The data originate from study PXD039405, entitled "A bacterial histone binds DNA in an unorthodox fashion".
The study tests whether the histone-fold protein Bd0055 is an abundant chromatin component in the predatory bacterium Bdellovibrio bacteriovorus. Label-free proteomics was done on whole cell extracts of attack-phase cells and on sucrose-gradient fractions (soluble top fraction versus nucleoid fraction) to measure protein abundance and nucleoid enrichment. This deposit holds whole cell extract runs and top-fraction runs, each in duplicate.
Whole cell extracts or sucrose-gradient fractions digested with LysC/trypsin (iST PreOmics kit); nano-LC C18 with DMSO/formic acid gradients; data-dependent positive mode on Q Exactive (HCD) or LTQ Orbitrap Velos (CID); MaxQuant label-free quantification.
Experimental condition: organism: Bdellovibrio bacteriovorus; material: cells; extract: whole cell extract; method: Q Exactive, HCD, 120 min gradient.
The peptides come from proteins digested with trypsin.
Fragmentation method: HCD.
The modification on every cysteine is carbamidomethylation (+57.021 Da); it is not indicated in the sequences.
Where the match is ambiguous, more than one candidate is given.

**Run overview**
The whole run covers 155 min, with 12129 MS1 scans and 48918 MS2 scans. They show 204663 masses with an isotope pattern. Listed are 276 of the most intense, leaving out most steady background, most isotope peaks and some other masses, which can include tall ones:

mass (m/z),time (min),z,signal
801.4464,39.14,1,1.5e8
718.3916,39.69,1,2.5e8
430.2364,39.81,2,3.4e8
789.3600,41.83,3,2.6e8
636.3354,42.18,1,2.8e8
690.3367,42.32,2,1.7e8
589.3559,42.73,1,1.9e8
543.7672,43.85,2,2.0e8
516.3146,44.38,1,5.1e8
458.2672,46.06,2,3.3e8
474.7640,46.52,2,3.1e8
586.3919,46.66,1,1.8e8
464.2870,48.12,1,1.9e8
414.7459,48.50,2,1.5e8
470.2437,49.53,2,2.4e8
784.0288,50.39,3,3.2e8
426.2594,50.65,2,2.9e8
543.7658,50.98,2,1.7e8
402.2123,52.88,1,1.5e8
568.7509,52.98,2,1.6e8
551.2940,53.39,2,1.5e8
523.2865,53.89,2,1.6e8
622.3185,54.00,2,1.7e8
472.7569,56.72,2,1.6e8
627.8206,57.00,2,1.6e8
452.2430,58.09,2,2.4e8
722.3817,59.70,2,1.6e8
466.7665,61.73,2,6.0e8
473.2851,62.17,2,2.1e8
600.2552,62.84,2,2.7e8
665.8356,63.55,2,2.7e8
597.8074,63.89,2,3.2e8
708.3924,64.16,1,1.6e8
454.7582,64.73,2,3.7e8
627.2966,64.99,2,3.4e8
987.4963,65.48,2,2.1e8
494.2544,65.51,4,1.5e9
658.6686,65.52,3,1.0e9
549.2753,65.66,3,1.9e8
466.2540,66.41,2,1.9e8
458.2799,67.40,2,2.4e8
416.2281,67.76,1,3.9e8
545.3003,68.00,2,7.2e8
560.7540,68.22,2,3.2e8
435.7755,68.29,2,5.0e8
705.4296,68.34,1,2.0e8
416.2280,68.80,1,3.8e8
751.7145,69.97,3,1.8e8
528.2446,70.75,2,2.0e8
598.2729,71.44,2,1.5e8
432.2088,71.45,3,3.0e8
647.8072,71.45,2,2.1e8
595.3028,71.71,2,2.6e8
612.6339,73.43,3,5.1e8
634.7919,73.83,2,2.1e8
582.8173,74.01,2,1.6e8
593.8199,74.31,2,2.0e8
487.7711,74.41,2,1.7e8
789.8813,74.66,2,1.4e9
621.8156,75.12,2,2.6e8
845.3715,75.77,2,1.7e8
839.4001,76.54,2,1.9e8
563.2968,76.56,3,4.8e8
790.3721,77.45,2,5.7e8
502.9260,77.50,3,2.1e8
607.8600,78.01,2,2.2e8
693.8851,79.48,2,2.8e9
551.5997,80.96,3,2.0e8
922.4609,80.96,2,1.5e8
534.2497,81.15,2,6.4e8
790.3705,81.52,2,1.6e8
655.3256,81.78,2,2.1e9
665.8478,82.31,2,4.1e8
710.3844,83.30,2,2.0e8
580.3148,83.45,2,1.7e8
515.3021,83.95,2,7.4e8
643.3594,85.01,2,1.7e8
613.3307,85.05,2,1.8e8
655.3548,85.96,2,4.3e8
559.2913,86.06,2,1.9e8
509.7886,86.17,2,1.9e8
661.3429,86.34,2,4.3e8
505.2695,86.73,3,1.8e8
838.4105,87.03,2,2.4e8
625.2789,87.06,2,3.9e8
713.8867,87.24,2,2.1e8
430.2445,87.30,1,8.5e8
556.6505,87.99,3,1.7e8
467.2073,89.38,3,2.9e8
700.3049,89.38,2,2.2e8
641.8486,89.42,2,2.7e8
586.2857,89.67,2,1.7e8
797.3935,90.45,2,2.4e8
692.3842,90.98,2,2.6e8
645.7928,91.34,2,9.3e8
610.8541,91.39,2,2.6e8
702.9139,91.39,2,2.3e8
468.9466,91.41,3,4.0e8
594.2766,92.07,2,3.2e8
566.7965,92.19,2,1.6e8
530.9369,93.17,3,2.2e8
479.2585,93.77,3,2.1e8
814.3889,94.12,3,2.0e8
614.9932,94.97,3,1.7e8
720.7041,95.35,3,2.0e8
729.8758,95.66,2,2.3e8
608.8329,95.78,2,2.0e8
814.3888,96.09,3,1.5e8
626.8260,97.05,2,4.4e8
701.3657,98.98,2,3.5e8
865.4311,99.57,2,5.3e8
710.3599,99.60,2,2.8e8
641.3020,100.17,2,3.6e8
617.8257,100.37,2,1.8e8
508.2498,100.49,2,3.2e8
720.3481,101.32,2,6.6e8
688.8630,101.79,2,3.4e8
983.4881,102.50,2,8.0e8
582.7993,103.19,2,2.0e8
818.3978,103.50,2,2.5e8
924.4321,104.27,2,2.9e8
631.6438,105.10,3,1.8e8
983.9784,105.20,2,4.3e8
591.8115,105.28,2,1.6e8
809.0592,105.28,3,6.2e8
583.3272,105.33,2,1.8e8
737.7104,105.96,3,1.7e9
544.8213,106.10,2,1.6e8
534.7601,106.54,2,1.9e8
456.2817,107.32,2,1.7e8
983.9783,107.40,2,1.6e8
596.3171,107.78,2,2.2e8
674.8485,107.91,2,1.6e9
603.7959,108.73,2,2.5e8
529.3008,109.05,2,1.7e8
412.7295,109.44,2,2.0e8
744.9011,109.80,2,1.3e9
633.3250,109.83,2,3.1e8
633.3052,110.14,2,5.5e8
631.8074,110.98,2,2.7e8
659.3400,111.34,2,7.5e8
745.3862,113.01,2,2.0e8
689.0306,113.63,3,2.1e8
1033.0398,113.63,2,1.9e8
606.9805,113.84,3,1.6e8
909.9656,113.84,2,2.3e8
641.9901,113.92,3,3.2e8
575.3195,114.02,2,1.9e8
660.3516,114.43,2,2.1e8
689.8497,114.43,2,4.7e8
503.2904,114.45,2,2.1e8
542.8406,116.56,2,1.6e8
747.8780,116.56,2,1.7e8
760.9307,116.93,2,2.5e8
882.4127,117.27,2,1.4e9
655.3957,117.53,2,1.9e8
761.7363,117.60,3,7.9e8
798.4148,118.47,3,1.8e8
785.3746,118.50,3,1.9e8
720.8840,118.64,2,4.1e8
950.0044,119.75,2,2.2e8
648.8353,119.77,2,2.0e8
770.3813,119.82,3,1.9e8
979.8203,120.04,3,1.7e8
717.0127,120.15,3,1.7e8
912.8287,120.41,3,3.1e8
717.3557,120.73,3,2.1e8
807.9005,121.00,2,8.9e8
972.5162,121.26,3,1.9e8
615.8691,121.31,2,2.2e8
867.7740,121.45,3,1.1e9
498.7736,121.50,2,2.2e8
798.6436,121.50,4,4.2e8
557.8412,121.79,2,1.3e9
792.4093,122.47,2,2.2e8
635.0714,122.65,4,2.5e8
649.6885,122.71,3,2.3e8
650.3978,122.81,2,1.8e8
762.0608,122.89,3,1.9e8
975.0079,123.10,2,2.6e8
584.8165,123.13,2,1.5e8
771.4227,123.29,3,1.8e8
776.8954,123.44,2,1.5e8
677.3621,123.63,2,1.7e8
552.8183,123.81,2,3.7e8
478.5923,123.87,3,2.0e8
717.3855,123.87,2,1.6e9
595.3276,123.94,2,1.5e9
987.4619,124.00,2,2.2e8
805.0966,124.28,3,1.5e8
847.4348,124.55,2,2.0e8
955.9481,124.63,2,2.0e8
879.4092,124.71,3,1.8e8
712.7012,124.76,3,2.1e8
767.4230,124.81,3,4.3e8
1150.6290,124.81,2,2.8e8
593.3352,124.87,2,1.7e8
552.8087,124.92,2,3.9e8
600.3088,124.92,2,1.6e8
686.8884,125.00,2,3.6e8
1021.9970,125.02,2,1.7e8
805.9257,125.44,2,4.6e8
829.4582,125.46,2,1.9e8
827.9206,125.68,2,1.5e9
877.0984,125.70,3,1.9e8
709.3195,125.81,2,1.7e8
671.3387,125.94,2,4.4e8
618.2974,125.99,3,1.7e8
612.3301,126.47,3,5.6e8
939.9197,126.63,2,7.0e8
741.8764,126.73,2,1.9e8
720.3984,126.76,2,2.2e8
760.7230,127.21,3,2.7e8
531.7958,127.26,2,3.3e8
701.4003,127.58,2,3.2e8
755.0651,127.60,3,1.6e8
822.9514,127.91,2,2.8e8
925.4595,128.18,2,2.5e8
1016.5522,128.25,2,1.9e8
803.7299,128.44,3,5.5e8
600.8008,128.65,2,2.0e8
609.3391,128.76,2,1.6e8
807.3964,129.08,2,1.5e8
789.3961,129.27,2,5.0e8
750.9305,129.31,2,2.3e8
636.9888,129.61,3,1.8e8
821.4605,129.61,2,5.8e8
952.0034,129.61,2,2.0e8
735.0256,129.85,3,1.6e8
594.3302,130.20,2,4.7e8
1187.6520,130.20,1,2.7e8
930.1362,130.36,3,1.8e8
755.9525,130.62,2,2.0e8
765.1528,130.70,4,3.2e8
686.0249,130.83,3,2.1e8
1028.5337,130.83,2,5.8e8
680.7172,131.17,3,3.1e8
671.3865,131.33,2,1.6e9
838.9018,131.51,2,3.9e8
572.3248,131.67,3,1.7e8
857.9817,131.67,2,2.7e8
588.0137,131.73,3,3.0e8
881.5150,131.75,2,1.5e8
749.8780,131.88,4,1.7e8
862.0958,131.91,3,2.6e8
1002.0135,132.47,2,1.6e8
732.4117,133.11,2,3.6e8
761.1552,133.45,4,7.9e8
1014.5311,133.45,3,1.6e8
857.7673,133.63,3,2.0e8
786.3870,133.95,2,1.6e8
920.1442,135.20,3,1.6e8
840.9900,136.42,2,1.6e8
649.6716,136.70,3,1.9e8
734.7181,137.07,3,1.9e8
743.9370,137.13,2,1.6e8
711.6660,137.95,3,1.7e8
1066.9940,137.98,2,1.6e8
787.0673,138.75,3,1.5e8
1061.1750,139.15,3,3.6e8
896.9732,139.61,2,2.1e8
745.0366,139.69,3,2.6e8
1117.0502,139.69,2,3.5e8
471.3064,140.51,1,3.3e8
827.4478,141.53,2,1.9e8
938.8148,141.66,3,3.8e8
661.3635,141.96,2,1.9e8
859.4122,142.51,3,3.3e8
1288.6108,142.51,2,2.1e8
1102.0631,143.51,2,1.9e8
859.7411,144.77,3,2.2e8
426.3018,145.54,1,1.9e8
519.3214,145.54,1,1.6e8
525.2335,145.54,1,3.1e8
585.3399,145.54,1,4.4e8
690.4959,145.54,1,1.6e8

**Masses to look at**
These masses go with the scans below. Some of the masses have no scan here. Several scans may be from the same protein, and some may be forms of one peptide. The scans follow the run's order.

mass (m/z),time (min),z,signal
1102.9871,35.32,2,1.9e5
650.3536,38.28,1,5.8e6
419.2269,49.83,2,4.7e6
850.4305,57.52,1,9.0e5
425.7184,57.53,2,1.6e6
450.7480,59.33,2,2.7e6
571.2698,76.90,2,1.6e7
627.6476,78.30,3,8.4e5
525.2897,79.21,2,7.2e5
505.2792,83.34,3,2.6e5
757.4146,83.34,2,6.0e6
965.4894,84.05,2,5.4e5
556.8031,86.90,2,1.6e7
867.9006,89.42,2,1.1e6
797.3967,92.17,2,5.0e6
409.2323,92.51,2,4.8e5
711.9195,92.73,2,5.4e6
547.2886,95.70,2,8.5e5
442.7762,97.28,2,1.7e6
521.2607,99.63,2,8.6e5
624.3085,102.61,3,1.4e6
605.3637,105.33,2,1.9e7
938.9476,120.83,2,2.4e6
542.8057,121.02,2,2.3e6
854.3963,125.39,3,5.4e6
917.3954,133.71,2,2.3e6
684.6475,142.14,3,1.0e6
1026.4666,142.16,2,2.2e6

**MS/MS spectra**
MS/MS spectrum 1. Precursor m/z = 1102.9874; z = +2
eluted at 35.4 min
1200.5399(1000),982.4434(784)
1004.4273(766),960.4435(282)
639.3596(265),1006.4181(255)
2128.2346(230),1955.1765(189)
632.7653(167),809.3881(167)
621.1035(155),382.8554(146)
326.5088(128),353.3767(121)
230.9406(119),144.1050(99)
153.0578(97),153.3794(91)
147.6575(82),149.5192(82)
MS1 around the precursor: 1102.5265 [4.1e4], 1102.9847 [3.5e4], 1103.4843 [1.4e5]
Annotated peaks: none made
Sequence: unassigned

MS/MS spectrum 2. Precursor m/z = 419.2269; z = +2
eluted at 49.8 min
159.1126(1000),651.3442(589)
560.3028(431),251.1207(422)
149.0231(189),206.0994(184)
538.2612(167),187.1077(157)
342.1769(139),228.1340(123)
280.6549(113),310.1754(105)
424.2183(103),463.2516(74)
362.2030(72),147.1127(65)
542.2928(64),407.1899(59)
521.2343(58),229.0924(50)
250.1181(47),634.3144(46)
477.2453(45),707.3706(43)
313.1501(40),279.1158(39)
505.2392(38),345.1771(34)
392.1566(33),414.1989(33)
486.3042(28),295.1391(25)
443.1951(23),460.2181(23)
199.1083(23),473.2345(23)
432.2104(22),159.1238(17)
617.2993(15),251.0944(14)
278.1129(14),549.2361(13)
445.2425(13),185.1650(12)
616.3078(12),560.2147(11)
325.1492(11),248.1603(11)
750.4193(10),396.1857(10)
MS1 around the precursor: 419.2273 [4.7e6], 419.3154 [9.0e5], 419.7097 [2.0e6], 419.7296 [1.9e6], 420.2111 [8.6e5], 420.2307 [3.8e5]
Annotated peaks:
  147.1127 y1 +K
  310.1754 y2 +Y
  424.2183 y3 +N
  538.2612 y4 +N
  651.3442 y5 +L
  750.4193 y6 +V
  187.1077 b2 +SV
  407.1899 y3-NH3
  521.2343 y4-NH3
  634.3144 y5-NH3
  159.1126 a2
  228.1340 int LN
  229.0924 int NN
  250.1181 int NY-CO
  278.1129 int NY
  342.1769 int LNN
  392.1566 int NNY
  505.2392 int LNNY
Sequence: SVLNNYK (confidence 99%)
Probable co-eluting peptide: MFPTNTK (2+, m/z 419.71): y2 248.1603, b2 279.1158, y3 362.2030, y4 463.2516, y5 560.3028, y6 707.3706

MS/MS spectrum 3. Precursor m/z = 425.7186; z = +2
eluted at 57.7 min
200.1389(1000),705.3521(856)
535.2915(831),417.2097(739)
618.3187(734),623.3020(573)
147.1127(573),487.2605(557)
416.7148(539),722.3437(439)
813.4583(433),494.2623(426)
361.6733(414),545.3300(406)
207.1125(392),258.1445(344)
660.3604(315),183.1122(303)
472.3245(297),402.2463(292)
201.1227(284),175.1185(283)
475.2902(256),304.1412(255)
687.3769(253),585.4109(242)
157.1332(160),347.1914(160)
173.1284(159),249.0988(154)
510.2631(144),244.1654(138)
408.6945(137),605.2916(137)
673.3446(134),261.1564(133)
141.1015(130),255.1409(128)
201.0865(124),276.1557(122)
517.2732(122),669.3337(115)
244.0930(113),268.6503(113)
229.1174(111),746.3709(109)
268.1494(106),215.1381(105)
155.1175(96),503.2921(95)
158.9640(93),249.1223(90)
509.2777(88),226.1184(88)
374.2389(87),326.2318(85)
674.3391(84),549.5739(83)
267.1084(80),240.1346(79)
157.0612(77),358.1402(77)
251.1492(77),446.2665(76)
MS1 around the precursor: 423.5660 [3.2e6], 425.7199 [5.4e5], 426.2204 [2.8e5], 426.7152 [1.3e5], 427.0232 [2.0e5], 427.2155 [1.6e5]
Annotated peaks:
  147.1127 y1 +K
  276.1557 y2 +E
  347.1914 y3 +A
  494.2623 y4 +F
  623.3020 y5 +E
  258.1445 y2-H2O
  605.2916 y5-H2O
  200.1389 a2
  416.7148 parent-H2O^2
  417.2097 parent-NH3^2
Sequence: NIEFAEK (confidence 90%)
Probable co-eluting peptide: FSTDNLR (2+, m/z 426.71): y1 175.1185, y3 402.2463, y4 517.2732, y5 618.3187, y6 705.3521

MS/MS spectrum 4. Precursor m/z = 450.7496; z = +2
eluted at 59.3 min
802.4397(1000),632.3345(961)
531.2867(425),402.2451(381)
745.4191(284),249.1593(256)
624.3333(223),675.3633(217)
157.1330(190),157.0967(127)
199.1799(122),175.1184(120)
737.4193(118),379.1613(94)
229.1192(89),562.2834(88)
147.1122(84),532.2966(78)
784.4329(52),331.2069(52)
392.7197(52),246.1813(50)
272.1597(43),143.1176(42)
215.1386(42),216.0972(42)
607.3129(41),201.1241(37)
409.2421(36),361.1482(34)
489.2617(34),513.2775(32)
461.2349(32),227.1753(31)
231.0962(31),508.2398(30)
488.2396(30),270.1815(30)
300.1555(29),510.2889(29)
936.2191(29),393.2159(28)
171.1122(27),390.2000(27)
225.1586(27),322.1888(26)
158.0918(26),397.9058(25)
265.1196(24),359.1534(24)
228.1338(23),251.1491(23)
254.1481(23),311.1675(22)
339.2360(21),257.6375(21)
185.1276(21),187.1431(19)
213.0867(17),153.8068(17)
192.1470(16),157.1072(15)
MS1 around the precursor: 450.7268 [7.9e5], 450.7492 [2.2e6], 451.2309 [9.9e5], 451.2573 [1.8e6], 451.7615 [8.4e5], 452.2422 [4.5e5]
Annotated peaks: none made
Sequence: no confident match
Part of the spectrum fits: VGLTEAGVR (2+, m/z 451.26): b2 157.0967, y1 175.1184, b3 270.1815, y3 331.2069, y4 402.2451, y5 531.2867, y6 632.3345, y7 745.4191, y8 802.4397

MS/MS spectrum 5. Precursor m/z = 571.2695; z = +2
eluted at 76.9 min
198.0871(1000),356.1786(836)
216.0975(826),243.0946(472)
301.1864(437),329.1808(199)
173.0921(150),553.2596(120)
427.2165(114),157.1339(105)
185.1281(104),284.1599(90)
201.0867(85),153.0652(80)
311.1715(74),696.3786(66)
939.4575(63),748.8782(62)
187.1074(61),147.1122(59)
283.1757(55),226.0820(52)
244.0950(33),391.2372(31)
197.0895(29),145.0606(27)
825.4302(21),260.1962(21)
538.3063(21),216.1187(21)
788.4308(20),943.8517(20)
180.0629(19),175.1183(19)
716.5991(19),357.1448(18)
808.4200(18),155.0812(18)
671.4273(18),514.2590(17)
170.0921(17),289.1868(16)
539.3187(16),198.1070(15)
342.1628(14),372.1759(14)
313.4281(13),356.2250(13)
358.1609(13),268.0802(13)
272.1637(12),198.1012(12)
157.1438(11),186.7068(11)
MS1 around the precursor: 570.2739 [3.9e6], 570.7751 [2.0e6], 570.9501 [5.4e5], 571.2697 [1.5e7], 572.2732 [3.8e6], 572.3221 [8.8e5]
Annotated peaks: none made
Sequence: not identified

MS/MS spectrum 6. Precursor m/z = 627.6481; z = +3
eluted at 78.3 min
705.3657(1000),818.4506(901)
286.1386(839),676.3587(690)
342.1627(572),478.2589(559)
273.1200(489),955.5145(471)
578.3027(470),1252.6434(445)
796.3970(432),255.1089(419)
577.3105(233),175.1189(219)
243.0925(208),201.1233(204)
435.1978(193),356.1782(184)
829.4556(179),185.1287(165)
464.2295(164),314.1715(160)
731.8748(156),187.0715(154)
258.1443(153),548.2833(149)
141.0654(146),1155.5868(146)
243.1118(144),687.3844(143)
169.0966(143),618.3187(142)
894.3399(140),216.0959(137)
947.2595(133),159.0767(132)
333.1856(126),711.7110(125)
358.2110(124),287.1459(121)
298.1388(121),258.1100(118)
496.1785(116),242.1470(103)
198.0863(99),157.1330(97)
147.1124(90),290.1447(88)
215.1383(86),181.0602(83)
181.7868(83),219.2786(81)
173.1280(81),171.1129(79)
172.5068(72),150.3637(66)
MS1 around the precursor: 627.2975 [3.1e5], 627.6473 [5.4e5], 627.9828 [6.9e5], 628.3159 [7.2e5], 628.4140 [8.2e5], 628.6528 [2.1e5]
Annotated peaks:
  175.1189 y1 +R
  333.1856 y3 +SA
  464.2295 y4 +M
  577.3105 y5 +L
  705.3657 y6 +Q
  818.4506 y7 +L
  955.5145 y8 +H
  478.2589 y8^2
  1155.5868 y10 +AE
  578.3027 y10^2
  1252.6434 y11 +P
  676.3587 y12^2 +V
  159.0767 b2 +GT
  273.1200 b3 +N
  618.3187 y11-NH3^2
  731.8748 y13-H2O^2
  796.3970 y14-NH3^2
  141.0654 b2-H2O
  255.1089 b3-H2O
  169.0966 int PA
  198.0863 int TN-H2O
  216.0959 int TN
  242.1470 int LQ
  258.1100 int QE
  298.1388 int PAE
  435.1978 int PAEH
  548.2833 int PAEHL
Sequence: GTNQEVPAEHLQLMSAR (confidence 99%)

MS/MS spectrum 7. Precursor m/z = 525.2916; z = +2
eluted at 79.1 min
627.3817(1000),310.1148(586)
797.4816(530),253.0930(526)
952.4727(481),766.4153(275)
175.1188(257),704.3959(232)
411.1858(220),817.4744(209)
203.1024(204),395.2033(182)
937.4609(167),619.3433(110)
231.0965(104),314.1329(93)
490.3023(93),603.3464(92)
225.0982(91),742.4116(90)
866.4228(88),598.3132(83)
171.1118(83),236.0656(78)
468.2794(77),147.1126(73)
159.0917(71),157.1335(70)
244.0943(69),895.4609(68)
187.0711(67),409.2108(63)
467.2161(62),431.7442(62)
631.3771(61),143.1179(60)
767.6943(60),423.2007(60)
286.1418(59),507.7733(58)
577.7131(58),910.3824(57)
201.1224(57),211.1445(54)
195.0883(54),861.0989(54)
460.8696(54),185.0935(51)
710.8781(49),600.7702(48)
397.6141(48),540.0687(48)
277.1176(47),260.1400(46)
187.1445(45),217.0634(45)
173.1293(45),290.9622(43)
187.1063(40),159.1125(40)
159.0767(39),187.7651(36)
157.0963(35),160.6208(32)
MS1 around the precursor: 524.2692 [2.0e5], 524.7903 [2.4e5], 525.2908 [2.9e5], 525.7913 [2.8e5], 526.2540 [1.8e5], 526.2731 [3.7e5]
Annotated peaks:
  175.1188 y1 +R
  627.3817 y5
  797.4816 y7 +GI
  253.0930 b2 +DH
  310.1148 b3 +G
  423.2007 b4 +I
  225.0982 a2
  395.2033 a4
Sequence: DHGIPILER (confidence 90%)

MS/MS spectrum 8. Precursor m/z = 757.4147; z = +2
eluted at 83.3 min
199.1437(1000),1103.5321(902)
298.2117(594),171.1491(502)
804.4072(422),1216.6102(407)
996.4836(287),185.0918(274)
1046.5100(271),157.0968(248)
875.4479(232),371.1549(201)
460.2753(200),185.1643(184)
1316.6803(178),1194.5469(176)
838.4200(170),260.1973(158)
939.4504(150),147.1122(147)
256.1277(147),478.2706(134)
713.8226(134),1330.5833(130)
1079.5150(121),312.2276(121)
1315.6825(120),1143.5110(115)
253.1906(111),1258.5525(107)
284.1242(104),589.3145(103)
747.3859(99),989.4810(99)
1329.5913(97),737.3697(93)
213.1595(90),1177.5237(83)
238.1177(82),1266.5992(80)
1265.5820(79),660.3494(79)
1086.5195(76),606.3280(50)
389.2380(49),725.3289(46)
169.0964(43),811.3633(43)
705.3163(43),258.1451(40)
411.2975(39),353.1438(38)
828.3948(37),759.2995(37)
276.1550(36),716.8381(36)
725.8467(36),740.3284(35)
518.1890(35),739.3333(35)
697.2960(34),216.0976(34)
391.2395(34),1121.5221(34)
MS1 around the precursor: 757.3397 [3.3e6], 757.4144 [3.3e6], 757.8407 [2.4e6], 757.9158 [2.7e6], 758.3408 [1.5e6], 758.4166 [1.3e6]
Annotated peaks:
  147.1122 y1 +K
  276.1550 y2 +E
  389.2380 y3 +L
  460.2753 y4 +A
  589.3145 y5 +E
  660.3494 y6 +A
  747.3859 y7 +S
  804.4072 y8 +G
  875.4479 y9 +A
  989.4810 y10 +N
  1046.5100 y11 +G
  1103.5321 y12 +G
  1216.6102 y13 +L
  1315.6825 y14 +V
  199.1437 b2 +VV
  298.2117 b3 +V
  411.2975 b4 +L
  258.1451 y2-H2O
  171.1491 a2
  185.1643 int VL-CO
  213.1595 int VL
  216.0976 int AGS
  312.2276 int VVL
  1316.6803 y14+i
Sequence: VVVLGGNAGSAEALEK (confidence 99%)

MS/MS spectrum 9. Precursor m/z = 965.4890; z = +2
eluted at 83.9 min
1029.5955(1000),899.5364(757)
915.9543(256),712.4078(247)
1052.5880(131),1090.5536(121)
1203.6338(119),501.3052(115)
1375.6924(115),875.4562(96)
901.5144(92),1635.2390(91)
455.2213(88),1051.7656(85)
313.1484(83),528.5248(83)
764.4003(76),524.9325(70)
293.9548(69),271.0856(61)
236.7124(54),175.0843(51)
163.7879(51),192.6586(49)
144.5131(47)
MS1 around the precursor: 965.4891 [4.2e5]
Annotated peaks: none made
Sequence: unidentified

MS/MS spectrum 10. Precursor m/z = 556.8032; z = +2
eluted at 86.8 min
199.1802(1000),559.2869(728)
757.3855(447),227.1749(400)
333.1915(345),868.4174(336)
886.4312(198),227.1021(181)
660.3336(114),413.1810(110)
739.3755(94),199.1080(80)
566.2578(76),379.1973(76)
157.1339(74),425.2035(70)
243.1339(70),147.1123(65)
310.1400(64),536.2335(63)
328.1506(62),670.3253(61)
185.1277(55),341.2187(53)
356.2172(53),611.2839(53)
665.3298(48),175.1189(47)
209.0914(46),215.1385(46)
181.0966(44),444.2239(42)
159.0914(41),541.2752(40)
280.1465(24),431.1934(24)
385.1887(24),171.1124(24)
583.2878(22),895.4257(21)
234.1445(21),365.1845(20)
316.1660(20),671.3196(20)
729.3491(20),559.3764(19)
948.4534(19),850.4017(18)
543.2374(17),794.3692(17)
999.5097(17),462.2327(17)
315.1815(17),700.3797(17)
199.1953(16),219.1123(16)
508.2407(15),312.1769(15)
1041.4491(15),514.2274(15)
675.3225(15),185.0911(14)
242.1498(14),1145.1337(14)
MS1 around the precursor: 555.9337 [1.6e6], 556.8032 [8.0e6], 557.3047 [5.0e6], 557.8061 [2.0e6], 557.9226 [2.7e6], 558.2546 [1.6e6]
Annotated peaks:
  147.1123 y1 +K
  333.1915 y2 +W
  462.2327 y3 +E
  559.2869 y4 +P
  280.1465 y4^2
  660.3336 y5 +T
  757.3855 y6 +P
  379.1973 y6^2
  886.4312 y7 +E
  999.5097 y8 +I
  227.1749 b2 +LI
  356.2172 b3 +E
  315.1815 y2-H2O
  316.1660 y2-NH3
  444.2239 y3-H2O
  541.2752 y4-H2O
  739.3755 y6-H2O
  868.4174 y7-H2O
  199.1802 a2
  171.1124 int PT-CO
  181.0966 int PT-H2O
  199.1080 int PT
  209.0914 int EP-H2O
  215.1385 int IE-CO
  227.1021 int EP
  243.1339 int IE
  310.1400 int EPT-H2O
  328.1506 int EPT
  413.1810 int PEW
  425.2035 int EPTP
  514.2274 int TPEW
  611.2839 int PTPEW
  159.0914 imm. W
Sequence: LIEPTPEWK (confidence 99%)

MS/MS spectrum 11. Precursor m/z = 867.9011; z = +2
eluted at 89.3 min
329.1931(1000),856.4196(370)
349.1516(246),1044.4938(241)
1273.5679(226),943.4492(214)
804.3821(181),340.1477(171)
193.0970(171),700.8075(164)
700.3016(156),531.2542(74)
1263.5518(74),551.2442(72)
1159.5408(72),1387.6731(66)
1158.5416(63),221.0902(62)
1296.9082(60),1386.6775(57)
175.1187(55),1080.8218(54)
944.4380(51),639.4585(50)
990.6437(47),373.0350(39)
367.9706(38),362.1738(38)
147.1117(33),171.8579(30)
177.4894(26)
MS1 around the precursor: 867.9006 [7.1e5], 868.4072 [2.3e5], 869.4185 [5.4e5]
Annotated peaks:
  175.1187 y1 +R
  329.1931 y3 +PG
  531.2542 y5 +SD
  856.4196 y8 +PLD
  943.4492 y9 +S
  1044.4938 y10 +T
  1158.5416 y11 +N
  1273.5679 y12 +D
  221.0902 b2 +GY
  349.1516 b3 +Q
  193.0970 a2
  1159.5408 y11+i
Sequence: GYQLDNTSPLDSDPGR (confidence 99%)

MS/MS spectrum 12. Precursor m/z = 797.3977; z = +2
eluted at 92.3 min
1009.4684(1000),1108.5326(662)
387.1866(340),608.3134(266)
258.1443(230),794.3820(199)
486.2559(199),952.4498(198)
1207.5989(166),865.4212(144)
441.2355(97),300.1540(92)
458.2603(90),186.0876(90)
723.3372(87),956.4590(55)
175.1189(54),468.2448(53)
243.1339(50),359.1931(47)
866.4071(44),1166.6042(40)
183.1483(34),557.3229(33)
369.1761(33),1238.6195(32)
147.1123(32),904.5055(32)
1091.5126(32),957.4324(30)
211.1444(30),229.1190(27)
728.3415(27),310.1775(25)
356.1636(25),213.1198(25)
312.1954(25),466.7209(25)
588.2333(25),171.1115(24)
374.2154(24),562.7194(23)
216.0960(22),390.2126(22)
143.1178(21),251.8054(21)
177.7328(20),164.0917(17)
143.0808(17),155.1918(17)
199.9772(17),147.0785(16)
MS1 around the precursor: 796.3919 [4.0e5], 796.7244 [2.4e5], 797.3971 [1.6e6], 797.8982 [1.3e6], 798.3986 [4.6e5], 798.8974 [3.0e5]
Annotated peaks:
  175.1189 y1 +R
  374.2154 y3 +QA
  608.3134 y5 +AY
  723.3372 y6 +D
  794.3820 y7 +A
  865.4212 y8 +A
  952.4498 y9 +S
  1009.4684 y10 +G
  1108.5326 y11 +V
  1207.5989 y12 +V
  258.1443 b3 +SGL
  387.1866 b4 +E
  486.2559 b5 +V
  1091.5126 y11-NH3
  369.1761 b4-H2O
  468.2448 b5-H2O
  359.1931 a4
  458.2603 a5
  143.0808 int AA
  143.1178 int GL-CO
  171.1115 int GL
  216.0960 int GSA
  229.1190 int EV
  243.1339 int LE
  300.1540 int GLE
Sequence: SGLEVVGSAADAYQAR (confidence 99%)

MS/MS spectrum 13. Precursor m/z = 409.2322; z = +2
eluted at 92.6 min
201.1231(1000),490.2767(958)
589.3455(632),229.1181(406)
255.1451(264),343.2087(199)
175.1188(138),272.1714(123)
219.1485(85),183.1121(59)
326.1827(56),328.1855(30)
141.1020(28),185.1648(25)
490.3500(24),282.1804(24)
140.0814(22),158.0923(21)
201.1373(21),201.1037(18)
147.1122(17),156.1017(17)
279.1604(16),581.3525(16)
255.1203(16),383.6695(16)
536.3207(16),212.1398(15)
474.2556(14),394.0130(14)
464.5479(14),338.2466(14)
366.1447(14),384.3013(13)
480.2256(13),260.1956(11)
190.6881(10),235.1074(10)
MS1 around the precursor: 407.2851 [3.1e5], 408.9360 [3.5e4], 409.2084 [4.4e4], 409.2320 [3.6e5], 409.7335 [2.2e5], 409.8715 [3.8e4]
Annotated peaks:
  175.1188 y1 +R
  272.1714 y2 +P
  343.2087 y3 +A
  490.2767 y4 +F
  589.3455 y5 +V
  229.1181 b2 +DL
  328.1855 b3 +V
  158.0923 y1-NH3
  255.1451 y2-NH3
  326.1827 y3-NH3
  201.1231 a2
Sequence: DLVFAPR (confidence 98%)

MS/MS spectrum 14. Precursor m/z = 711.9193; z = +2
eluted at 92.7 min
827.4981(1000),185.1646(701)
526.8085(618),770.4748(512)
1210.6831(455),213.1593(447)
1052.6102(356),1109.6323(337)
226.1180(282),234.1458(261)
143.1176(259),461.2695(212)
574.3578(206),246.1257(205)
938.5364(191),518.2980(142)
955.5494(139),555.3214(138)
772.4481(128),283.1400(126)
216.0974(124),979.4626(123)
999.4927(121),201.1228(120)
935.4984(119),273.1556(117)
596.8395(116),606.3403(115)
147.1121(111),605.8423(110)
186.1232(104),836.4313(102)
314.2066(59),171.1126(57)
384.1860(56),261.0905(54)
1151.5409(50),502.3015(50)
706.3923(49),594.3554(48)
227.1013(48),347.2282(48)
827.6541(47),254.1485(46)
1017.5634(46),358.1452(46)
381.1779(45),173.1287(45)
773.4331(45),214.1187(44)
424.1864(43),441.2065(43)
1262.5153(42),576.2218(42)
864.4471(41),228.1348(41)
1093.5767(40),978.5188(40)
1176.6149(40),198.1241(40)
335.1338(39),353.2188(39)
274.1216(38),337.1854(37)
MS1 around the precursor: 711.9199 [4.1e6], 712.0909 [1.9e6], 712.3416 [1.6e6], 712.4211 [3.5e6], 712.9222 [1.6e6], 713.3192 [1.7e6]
Annotated peaks:
  147.1121 y1 +K
  234.1458 y2 +S
  347.2282 y3 +L
  461.2695 y4 +N
  574.3578 y5 +L
  770.4748 y7 +PV
  827.4981 y8 +G
  955.5494 y9 +Q
  1052.6102 y10 +P
  526.8085 y10^2
  1109.6323 y11 +G
  555.3214 y11^2
  1210.6831 y12 +T
  605.8423 y12^2
  213.1593 b2 +IV
  314.2066 b3 +T
  938.5364 y9-NH3
  518.2980 y10-NH3^2
  596.8395 y12-H2O^2
  353.2188 b4-H2O
  185.1646 a2
  173.1287 int VT-CO
  198.1241 int PQ-CO
  201.1228 int VT
  226.1180 int PQ
  228.1348 int LN
  254.1485 int GPV
  283.1400 int GPQ
  384.1860 int TGPQ
  606.3403 y12^2+i
Sequence: IVTGPQGPVLNLSK (confidence 99%)

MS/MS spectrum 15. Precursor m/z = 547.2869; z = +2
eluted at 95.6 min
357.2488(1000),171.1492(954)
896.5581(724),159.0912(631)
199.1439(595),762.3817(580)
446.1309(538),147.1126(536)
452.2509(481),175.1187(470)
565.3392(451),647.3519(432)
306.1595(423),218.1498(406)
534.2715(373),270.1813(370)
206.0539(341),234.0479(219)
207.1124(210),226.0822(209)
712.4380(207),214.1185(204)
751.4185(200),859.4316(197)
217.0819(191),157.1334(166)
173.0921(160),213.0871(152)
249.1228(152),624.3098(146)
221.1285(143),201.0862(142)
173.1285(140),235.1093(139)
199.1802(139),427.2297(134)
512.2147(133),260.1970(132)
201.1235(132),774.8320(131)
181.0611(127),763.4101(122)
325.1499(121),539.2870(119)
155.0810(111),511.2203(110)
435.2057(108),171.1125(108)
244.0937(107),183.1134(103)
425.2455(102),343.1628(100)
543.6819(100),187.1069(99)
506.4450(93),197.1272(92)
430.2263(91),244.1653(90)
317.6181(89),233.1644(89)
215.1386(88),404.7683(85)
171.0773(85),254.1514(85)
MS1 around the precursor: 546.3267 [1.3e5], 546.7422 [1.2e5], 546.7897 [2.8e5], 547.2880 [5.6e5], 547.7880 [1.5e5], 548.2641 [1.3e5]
Annotated peaks:
  147.1126 y1 +K
  218.1498 y2 +A
  452.2509 y4 +YA
  565.3392 y5 +L
  751.4185 y6 +W
  244.0937 b2 +QD
  343.1628 b3 +V
  201.1235 y2-NH3
  226.0822 b2-H2O
  325.1499 b3-H2O
  512.2147 b4-NH3
  624.3098 b5-H2O
  534.2715 int WLYA
  159.0912 imm. W
Sequence: QDVWLYAAK (confidence 99%)
Probable co-eluting peptide: VVALNAGIPLK (2+, m/z 547.85): b2 199.1439, y2 260.1970, b3 270.1813, y3 357.2488, y7 712.4380, y9 896.5581

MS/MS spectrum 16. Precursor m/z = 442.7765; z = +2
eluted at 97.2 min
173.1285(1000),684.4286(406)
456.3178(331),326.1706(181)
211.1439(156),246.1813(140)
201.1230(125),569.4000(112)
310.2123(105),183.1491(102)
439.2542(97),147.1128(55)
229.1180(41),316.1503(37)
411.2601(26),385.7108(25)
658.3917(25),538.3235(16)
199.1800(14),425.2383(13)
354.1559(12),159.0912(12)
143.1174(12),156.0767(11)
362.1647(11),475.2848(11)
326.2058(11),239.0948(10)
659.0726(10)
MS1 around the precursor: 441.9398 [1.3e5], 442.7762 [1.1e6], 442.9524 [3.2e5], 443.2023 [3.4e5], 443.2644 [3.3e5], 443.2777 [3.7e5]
Annotated peaks:
  147.1128 y1 +K
  246.1813 y2 +V
  456.3178 y4 +PI
  569.4000 y5 +L
  684.4286 y6 +D
  201.1230 b2 +SI
  316.1503 b3 +D
  173.1285 a2
  183.1491 int LP-CO
  211.1439 int LP
  229.1180 int ID
  310.2123 int PIV
  326.1706 int DLP
  439.2542 int IDLP
Sequence: SIDLPIVK (confidence 99%)

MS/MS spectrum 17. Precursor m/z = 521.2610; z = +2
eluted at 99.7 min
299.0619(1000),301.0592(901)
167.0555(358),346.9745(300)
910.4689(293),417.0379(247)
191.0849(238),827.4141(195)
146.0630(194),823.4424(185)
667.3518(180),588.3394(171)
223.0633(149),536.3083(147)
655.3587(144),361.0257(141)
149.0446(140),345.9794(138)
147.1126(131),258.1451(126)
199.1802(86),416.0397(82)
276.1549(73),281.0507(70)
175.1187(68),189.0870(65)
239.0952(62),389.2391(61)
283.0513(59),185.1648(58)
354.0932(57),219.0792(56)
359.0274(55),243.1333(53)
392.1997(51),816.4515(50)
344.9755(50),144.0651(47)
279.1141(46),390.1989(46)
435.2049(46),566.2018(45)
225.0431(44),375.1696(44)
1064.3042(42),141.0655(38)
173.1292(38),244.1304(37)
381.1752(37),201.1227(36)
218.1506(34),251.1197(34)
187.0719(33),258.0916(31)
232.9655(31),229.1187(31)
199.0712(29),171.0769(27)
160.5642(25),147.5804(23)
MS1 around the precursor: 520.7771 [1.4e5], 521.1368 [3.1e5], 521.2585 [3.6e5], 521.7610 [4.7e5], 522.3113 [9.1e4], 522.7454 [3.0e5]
Annotated peaks:
  147.1126 y1 +K
  276.1549 y2 +E
  389.2391 y3 +L
  536.3083 y4 +F
  667.3518 y5 +M
  823.4424 y7 +GV
  910.4689 y8 +S
  219.0792 b2 +MS
  375.1696 b4 +GV
  258.1451 y2-H2O
  258.0916 b3-H2O
  191.0849 a2
  244.1304 int SGV
  390.1989 int FLE
  392.1997 int MFL
  435.2049 int GVMF
Sequence: MSGVMFLEK (confidence 99%)

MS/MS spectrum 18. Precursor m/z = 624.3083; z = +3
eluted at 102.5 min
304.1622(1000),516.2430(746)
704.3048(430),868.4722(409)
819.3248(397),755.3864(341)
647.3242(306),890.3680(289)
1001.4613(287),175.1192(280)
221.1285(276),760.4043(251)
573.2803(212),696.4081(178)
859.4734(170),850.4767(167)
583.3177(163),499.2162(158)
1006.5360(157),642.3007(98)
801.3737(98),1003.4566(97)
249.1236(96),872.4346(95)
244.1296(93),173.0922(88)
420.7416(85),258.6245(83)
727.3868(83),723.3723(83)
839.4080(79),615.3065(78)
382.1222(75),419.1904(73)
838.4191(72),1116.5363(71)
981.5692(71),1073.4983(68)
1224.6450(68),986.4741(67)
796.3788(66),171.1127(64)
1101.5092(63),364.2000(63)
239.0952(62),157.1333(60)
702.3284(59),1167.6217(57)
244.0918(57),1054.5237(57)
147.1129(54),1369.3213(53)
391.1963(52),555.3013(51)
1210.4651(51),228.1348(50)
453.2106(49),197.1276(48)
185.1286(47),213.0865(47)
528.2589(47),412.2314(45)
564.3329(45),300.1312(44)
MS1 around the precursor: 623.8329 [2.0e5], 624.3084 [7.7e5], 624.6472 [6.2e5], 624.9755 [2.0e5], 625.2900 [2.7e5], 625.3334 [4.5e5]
Annotated peaks:
  175.1192 y1 +R
  304.1622 y2 +E
  419.1904 y3 +D
  516.2430 y4 +P
  258.6245 y4^2
  704.3048 y6 +GM
  819.3248 y7 +D
  890.3680 y8 +A
  1003.4566 y9 +L
  1116.5363 y10 +L
  171.1127 b2 +IG
  228.1348 b3 +G
  755.3864 b7
  868.4722 b8 +L
  1167.6217 b11 +LAD
  1224.6450 b12 +G
  499.2162 y4-NH3
  727.3868 a7
  157.1333 int LA-CO
  185.1286 int LA
  213.0865 int PD
  244.0918 int ADG
  528.2589 int LNHY
Sequence: IGGLNHYLLADGMPDER (confidence 99%)

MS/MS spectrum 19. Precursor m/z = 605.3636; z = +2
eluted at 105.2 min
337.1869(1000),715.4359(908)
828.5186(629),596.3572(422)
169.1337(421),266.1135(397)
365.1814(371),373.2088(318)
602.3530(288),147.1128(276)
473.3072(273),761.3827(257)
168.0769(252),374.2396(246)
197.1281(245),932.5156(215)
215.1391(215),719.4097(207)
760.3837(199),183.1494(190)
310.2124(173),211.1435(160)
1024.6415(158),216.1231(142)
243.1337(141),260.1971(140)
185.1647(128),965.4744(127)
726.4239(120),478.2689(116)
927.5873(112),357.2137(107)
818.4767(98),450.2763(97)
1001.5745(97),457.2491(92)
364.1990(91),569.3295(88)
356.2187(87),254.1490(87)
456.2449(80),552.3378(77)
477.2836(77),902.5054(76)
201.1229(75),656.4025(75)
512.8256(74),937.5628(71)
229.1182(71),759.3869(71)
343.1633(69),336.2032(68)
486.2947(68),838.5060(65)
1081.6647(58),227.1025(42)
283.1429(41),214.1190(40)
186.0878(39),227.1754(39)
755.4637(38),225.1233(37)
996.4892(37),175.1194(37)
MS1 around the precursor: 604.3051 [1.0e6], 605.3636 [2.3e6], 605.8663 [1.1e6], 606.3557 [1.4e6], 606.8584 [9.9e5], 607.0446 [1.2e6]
Annotated peaks:
  147.1128 y1 +K
  260.1971 y2 +L
  374.2396 y3 +N
  473.3072 y4 +V
  602.3530 y5 +E
  715.4359 y6 +L
  828.5186 y7 +I
  927.5873 y8 +V
  1024.6415 y9 +P
  512.8256 y9^2
  1081.6647 y10 +G
  186.0878 b2 +QG
  283.1429 b3 +P
  357.2137 y3-NH3
  168.0769 b2-H2O
  266.1135 b3-NH3
  364.1990 b4-H2O
  365.1814 b4-NH3
  477.2836 b5-H2O
  478.2689 b5-NH3
  719.4097 b7-H2O
  818.4767 b8-H2O
  932.5156 b9-H2O
  596.3572 parent-H2O^2
  169.1337 int PV-CO
  197.1281 int PV
  201.1229 int EV-CO
  214.1190 int VN
  215.1391 int LE-CO
  225.1233 int LE-H2O
  227.1754 int IL
  229.1182 int EV
  243.1337 int LE
  254.1490 int GPV
  310.2124 int PVI
  343.1633 int EVN
  356.2187 int ILE
  456.2449 int LEVN
  552.3378 int PVILE
Sequence: QGPVILEVNLK (confidence 99%)

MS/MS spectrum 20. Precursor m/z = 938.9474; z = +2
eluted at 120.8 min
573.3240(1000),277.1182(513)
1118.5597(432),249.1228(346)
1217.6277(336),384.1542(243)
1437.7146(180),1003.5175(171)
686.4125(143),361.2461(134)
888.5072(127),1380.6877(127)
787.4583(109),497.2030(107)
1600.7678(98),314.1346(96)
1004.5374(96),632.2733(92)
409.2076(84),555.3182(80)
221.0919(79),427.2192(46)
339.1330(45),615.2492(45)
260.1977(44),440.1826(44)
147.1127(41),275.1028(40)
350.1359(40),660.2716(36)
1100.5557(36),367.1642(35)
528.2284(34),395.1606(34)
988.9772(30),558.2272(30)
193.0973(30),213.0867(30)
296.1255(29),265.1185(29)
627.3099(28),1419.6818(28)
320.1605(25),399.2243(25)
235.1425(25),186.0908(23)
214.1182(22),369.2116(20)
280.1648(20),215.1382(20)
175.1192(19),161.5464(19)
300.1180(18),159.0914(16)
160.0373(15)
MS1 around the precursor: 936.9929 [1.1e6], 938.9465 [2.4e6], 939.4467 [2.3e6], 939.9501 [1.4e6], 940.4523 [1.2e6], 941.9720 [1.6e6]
Annotated peaks:
  147.1127 y1 +K
  260.1977 y2 +I
  361.2461 y3 +T
  573.3240 y5 +PD
  686.4125 y6 +L
  787.4583 y7 +T
  888.5072 y8 +T
  1003.5175 y9 +D
  1118.5597 y10 +D
  1217.6277 y11 +V
  1380.6877 y12 +Y
  1437.7146 y13 +G
  1600.7678 y14 +Y
  277.1182 b2 +FE
  440.1826 b3 +Y
  497.2030 b4 +G
  660.2716 b5 +Y
  555.3182 y5-H2O
  1100.5557 y10-H2O
  249.1228 a2
  632.2733 a5
  193.0973 int YG-CO
  213.0867 int PD
  215.1382 int TL
  221.0919 int YG
  296.1255 int PDT-H2O
  314.1346 int PDT
  320.1605 int GYV
  350.1359 int EYG
  384.1542 int YGY
  427.2192 int TLPD
Sequence: FEYGYVDDTTLPDTIK (confidence 99%)

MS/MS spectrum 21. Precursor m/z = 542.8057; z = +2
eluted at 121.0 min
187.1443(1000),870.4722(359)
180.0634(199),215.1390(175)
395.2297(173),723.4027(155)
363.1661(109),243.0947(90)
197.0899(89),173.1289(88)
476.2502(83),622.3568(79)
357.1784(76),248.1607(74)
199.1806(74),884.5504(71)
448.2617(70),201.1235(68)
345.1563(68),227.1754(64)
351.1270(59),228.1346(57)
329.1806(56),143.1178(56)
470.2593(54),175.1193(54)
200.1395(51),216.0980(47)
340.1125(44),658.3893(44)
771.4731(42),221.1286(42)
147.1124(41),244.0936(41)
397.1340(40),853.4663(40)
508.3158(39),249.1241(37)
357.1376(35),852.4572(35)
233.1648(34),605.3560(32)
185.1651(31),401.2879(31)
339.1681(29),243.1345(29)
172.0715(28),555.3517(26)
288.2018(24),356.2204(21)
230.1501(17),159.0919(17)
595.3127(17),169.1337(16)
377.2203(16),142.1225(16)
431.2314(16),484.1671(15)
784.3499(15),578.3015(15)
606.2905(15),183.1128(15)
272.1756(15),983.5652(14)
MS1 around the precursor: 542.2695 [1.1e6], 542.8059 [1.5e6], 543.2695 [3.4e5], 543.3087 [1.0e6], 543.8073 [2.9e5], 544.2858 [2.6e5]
Annotated peaks:
  147.1124 y1 +K
  248.1607 y2 +T
  395.2297 y3 +F
  508.3158 y4 +I
  622.3568 y5 +N
  723.4027 y6 +T
  870.4722 y7 +F
  983.5652 y8 +L
  215.1390 b2 +TL
  230.1501 y2-H2O
  377.2203 y3-H2O
  852.4572 y7-H2O
  187.1443 a2
  200.1395 int NI-CO
  216.0980 int TN
  221.1286 int FT-CO
  228.1346 int NI
  249.1241 int FT
  329.1806 int TNI
  345.1563 int FTN-H2O
  363.1661 int FTN
  476.2502 int LFTN
Sequence: TLFTNIFTK (confidence 99%)

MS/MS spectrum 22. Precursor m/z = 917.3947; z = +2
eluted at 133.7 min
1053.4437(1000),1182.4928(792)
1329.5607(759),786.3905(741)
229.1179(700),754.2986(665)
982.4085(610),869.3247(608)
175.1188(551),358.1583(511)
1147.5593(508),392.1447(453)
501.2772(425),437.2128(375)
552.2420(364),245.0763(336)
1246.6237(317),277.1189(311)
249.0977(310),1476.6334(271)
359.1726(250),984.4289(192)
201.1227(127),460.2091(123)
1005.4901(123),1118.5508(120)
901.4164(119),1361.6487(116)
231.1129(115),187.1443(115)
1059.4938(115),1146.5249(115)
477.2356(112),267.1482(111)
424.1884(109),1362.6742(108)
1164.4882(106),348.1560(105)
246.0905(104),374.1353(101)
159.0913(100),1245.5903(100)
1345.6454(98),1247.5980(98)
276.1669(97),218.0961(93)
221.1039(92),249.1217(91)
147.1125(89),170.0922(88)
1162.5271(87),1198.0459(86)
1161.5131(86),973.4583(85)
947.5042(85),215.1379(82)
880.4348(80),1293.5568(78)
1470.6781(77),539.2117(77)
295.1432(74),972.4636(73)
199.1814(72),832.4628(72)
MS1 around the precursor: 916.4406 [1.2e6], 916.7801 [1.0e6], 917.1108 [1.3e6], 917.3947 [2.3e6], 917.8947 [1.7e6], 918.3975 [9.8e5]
Annotated peaks:
  175.1188 y1 +R
  437.2128 y3 +FD
  552.2420 y4 +D
  754.2986 y6 +SD
  869.3247 y7 +D
  982.4085 y8 +L
  1053.4437 y9 +A
  1182.4928 y10 +E
  1329.5607 y11 +F
  1476.6334 y12 +F
  229.1179 b2 +ID
  358.1583 b3 +E
  1164.4882 y10-H2O
  201.1227 a2
  245.0763 int DE
  249.1217 int EF-CO
  267.1482 int FF-CO
  277.1189 int EF
  295.1432 int FF
  348.1560 int FEA
  374.1353 int DEF-H2O
  392.1447 int DEF
  424.1884 int EFF
  539.2117 int DEFF
Sequence: IDEFFEALDSDDFDR (confidence 99%)

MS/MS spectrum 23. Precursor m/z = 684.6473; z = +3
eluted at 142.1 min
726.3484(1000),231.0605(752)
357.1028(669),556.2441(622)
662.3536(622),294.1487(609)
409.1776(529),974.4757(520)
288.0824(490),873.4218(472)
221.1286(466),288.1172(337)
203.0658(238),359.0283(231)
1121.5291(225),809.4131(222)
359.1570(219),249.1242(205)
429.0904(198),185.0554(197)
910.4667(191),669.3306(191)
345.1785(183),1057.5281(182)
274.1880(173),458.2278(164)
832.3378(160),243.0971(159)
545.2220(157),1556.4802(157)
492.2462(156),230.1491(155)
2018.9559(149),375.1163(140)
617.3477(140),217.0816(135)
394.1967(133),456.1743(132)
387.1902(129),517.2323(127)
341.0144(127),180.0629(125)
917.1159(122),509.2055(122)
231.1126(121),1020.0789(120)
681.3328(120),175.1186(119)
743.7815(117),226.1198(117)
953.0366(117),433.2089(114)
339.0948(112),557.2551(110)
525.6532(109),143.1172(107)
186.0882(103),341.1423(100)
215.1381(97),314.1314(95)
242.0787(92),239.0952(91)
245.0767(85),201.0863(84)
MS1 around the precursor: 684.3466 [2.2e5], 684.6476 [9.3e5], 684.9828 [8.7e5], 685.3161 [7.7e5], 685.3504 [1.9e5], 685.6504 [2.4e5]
Annotated peaks:
  294.1487 y2 +M[+15.9949]K
  409.1776 y3 +D
  556.2441 y4 +F
  669.3306 y5 +L
  726.3484 y6 +G
  873.4218 y7 +F
  974.4757 y8 +T
  1121.5291 y9 +F
  231.0605 b2 +DD
  288.0824 b3 +G
  375.1163 b4 +S
  545.2220 b6 +VA
  832.3378 b9 +SEA
  230.1491 y2-CH4SO
  345.1785 y3-CH4SO
  492.2462 y4-CH4SO
  662.3536 y6-CH4SO
  910.4667 y8-CH4SO
  357.1028 b4-H2O
  456.1743 b5-H2O
  203.0658 a2
  201.0863 int EA
  217.0816 int SE
  221.1286 int FT-CO
  231.1126 int FT-H2O
  249.1242 int FT
  359.1570 int DGSV
  387.1902 int VASE
  433.2089 int GLFD
Sequence: DDGSVASEAVFTFGLFDM[+15.9949]K (confidence 99%)

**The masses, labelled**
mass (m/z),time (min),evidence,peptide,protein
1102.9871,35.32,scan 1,not assigned,-
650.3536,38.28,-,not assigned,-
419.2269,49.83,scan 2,SVLNNYK,Thioesterase (Q6MIP9)
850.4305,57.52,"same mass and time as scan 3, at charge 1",NIEFAEK,cheB
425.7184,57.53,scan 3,NIEFAEK,cheB
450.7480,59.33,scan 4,not assigned,-
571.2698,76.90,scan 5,not assigned,-
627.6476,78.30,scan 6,GTNQEVPAEHLQLMSAR,Pirin family protein (Q6MH72)
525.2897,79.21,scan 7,DHGIPILER,cheB
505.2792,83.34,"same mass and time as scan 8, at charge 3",VVVLGGNAGSAEALEK,cheB
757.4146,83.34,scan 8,VVVLGGNAGSAEALEK,cheB
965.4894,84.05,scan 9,not assigned,-
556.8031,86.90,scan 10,LIEPTPEWK,Thioesterase (Q6MIP9)
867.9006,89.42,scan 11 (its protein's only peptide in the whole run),GYQLDNTSPLDSDPGR,Uncharacterized protein (Q6MGP7) (rests on one peptide)
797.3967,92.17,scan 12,SGLEVVGSAADAYQAR,cheB
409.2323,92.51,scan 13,DLVFAPR,Porin domain-containing protein (Q6MIJ8)
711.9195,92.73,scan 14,IVTGPQGPVLNLSK,cheB
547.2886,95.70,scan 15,QDVWLYAAK,Pirin family protein (Q6MH72)
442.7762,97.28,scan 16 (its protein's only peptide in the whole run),SIDLPIVK,Ribosomal-protein-alanine acetyltransferase (Q6MK55) (rests on one peptide)
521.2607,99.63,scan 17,MSGVMFLEK,cheB
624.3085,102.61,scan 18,IGGLNHYLLADGMPDER,cheB
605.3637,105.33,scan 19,QGPVILEVNLK,Thioesterase (Q6MIP9)
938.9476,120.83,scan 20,FEYGYVDDTTLPDTIK,Porin domain-containing protein (Q6MIJ8)
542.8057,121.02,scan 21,TLFTNIFTK,cheB
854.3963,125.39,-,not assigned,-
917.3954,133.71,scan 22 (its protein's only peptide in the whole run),IDEFFEALDSDDFDR,Uncharacterized protein (Q6MH76) (rests on one peptide)
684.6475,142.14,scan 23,DDGSVASEAVFTFGLFDM[+15.9949]K,Thioesterase (Q6MIP9)
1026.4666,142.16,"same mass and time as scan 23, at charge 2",DDGSVASEAVFTFGLFDM[+15.9949]K,Thioesterase (Q6MIP9)

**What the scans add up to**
- Scans 2, 10, 19 and 23: 4 peptides of Thioesterase (Bd3102, Q6MIP9). These scans cover residues 2-8, 54-64, 98-116 and 120-128 of its 134 residues.
- Scans 3, 7, 8, 12, 14, 17, 18 and 21: 8 peptides of Probable chemoreceptor glutamine deamidase CheD (cheB, Q6MQ99). These scans cover residues 40-56, 107-113, 117-125, 185-209, 229-237, 332-347 and 410-423 of its 520 residues.
- Scans 6 and 15: 2 peptides of Pirin family protein (Bd3684, Q6MH72). These scans cover residues 87-103 and 161-169 of its 229 residues.
- Scans 13 and 20: 2 peptides of Porin domain-containing protein (Bd3157, Q6MIJ8). These scans cover residues 19-25 and 219-234 of its 355 residues.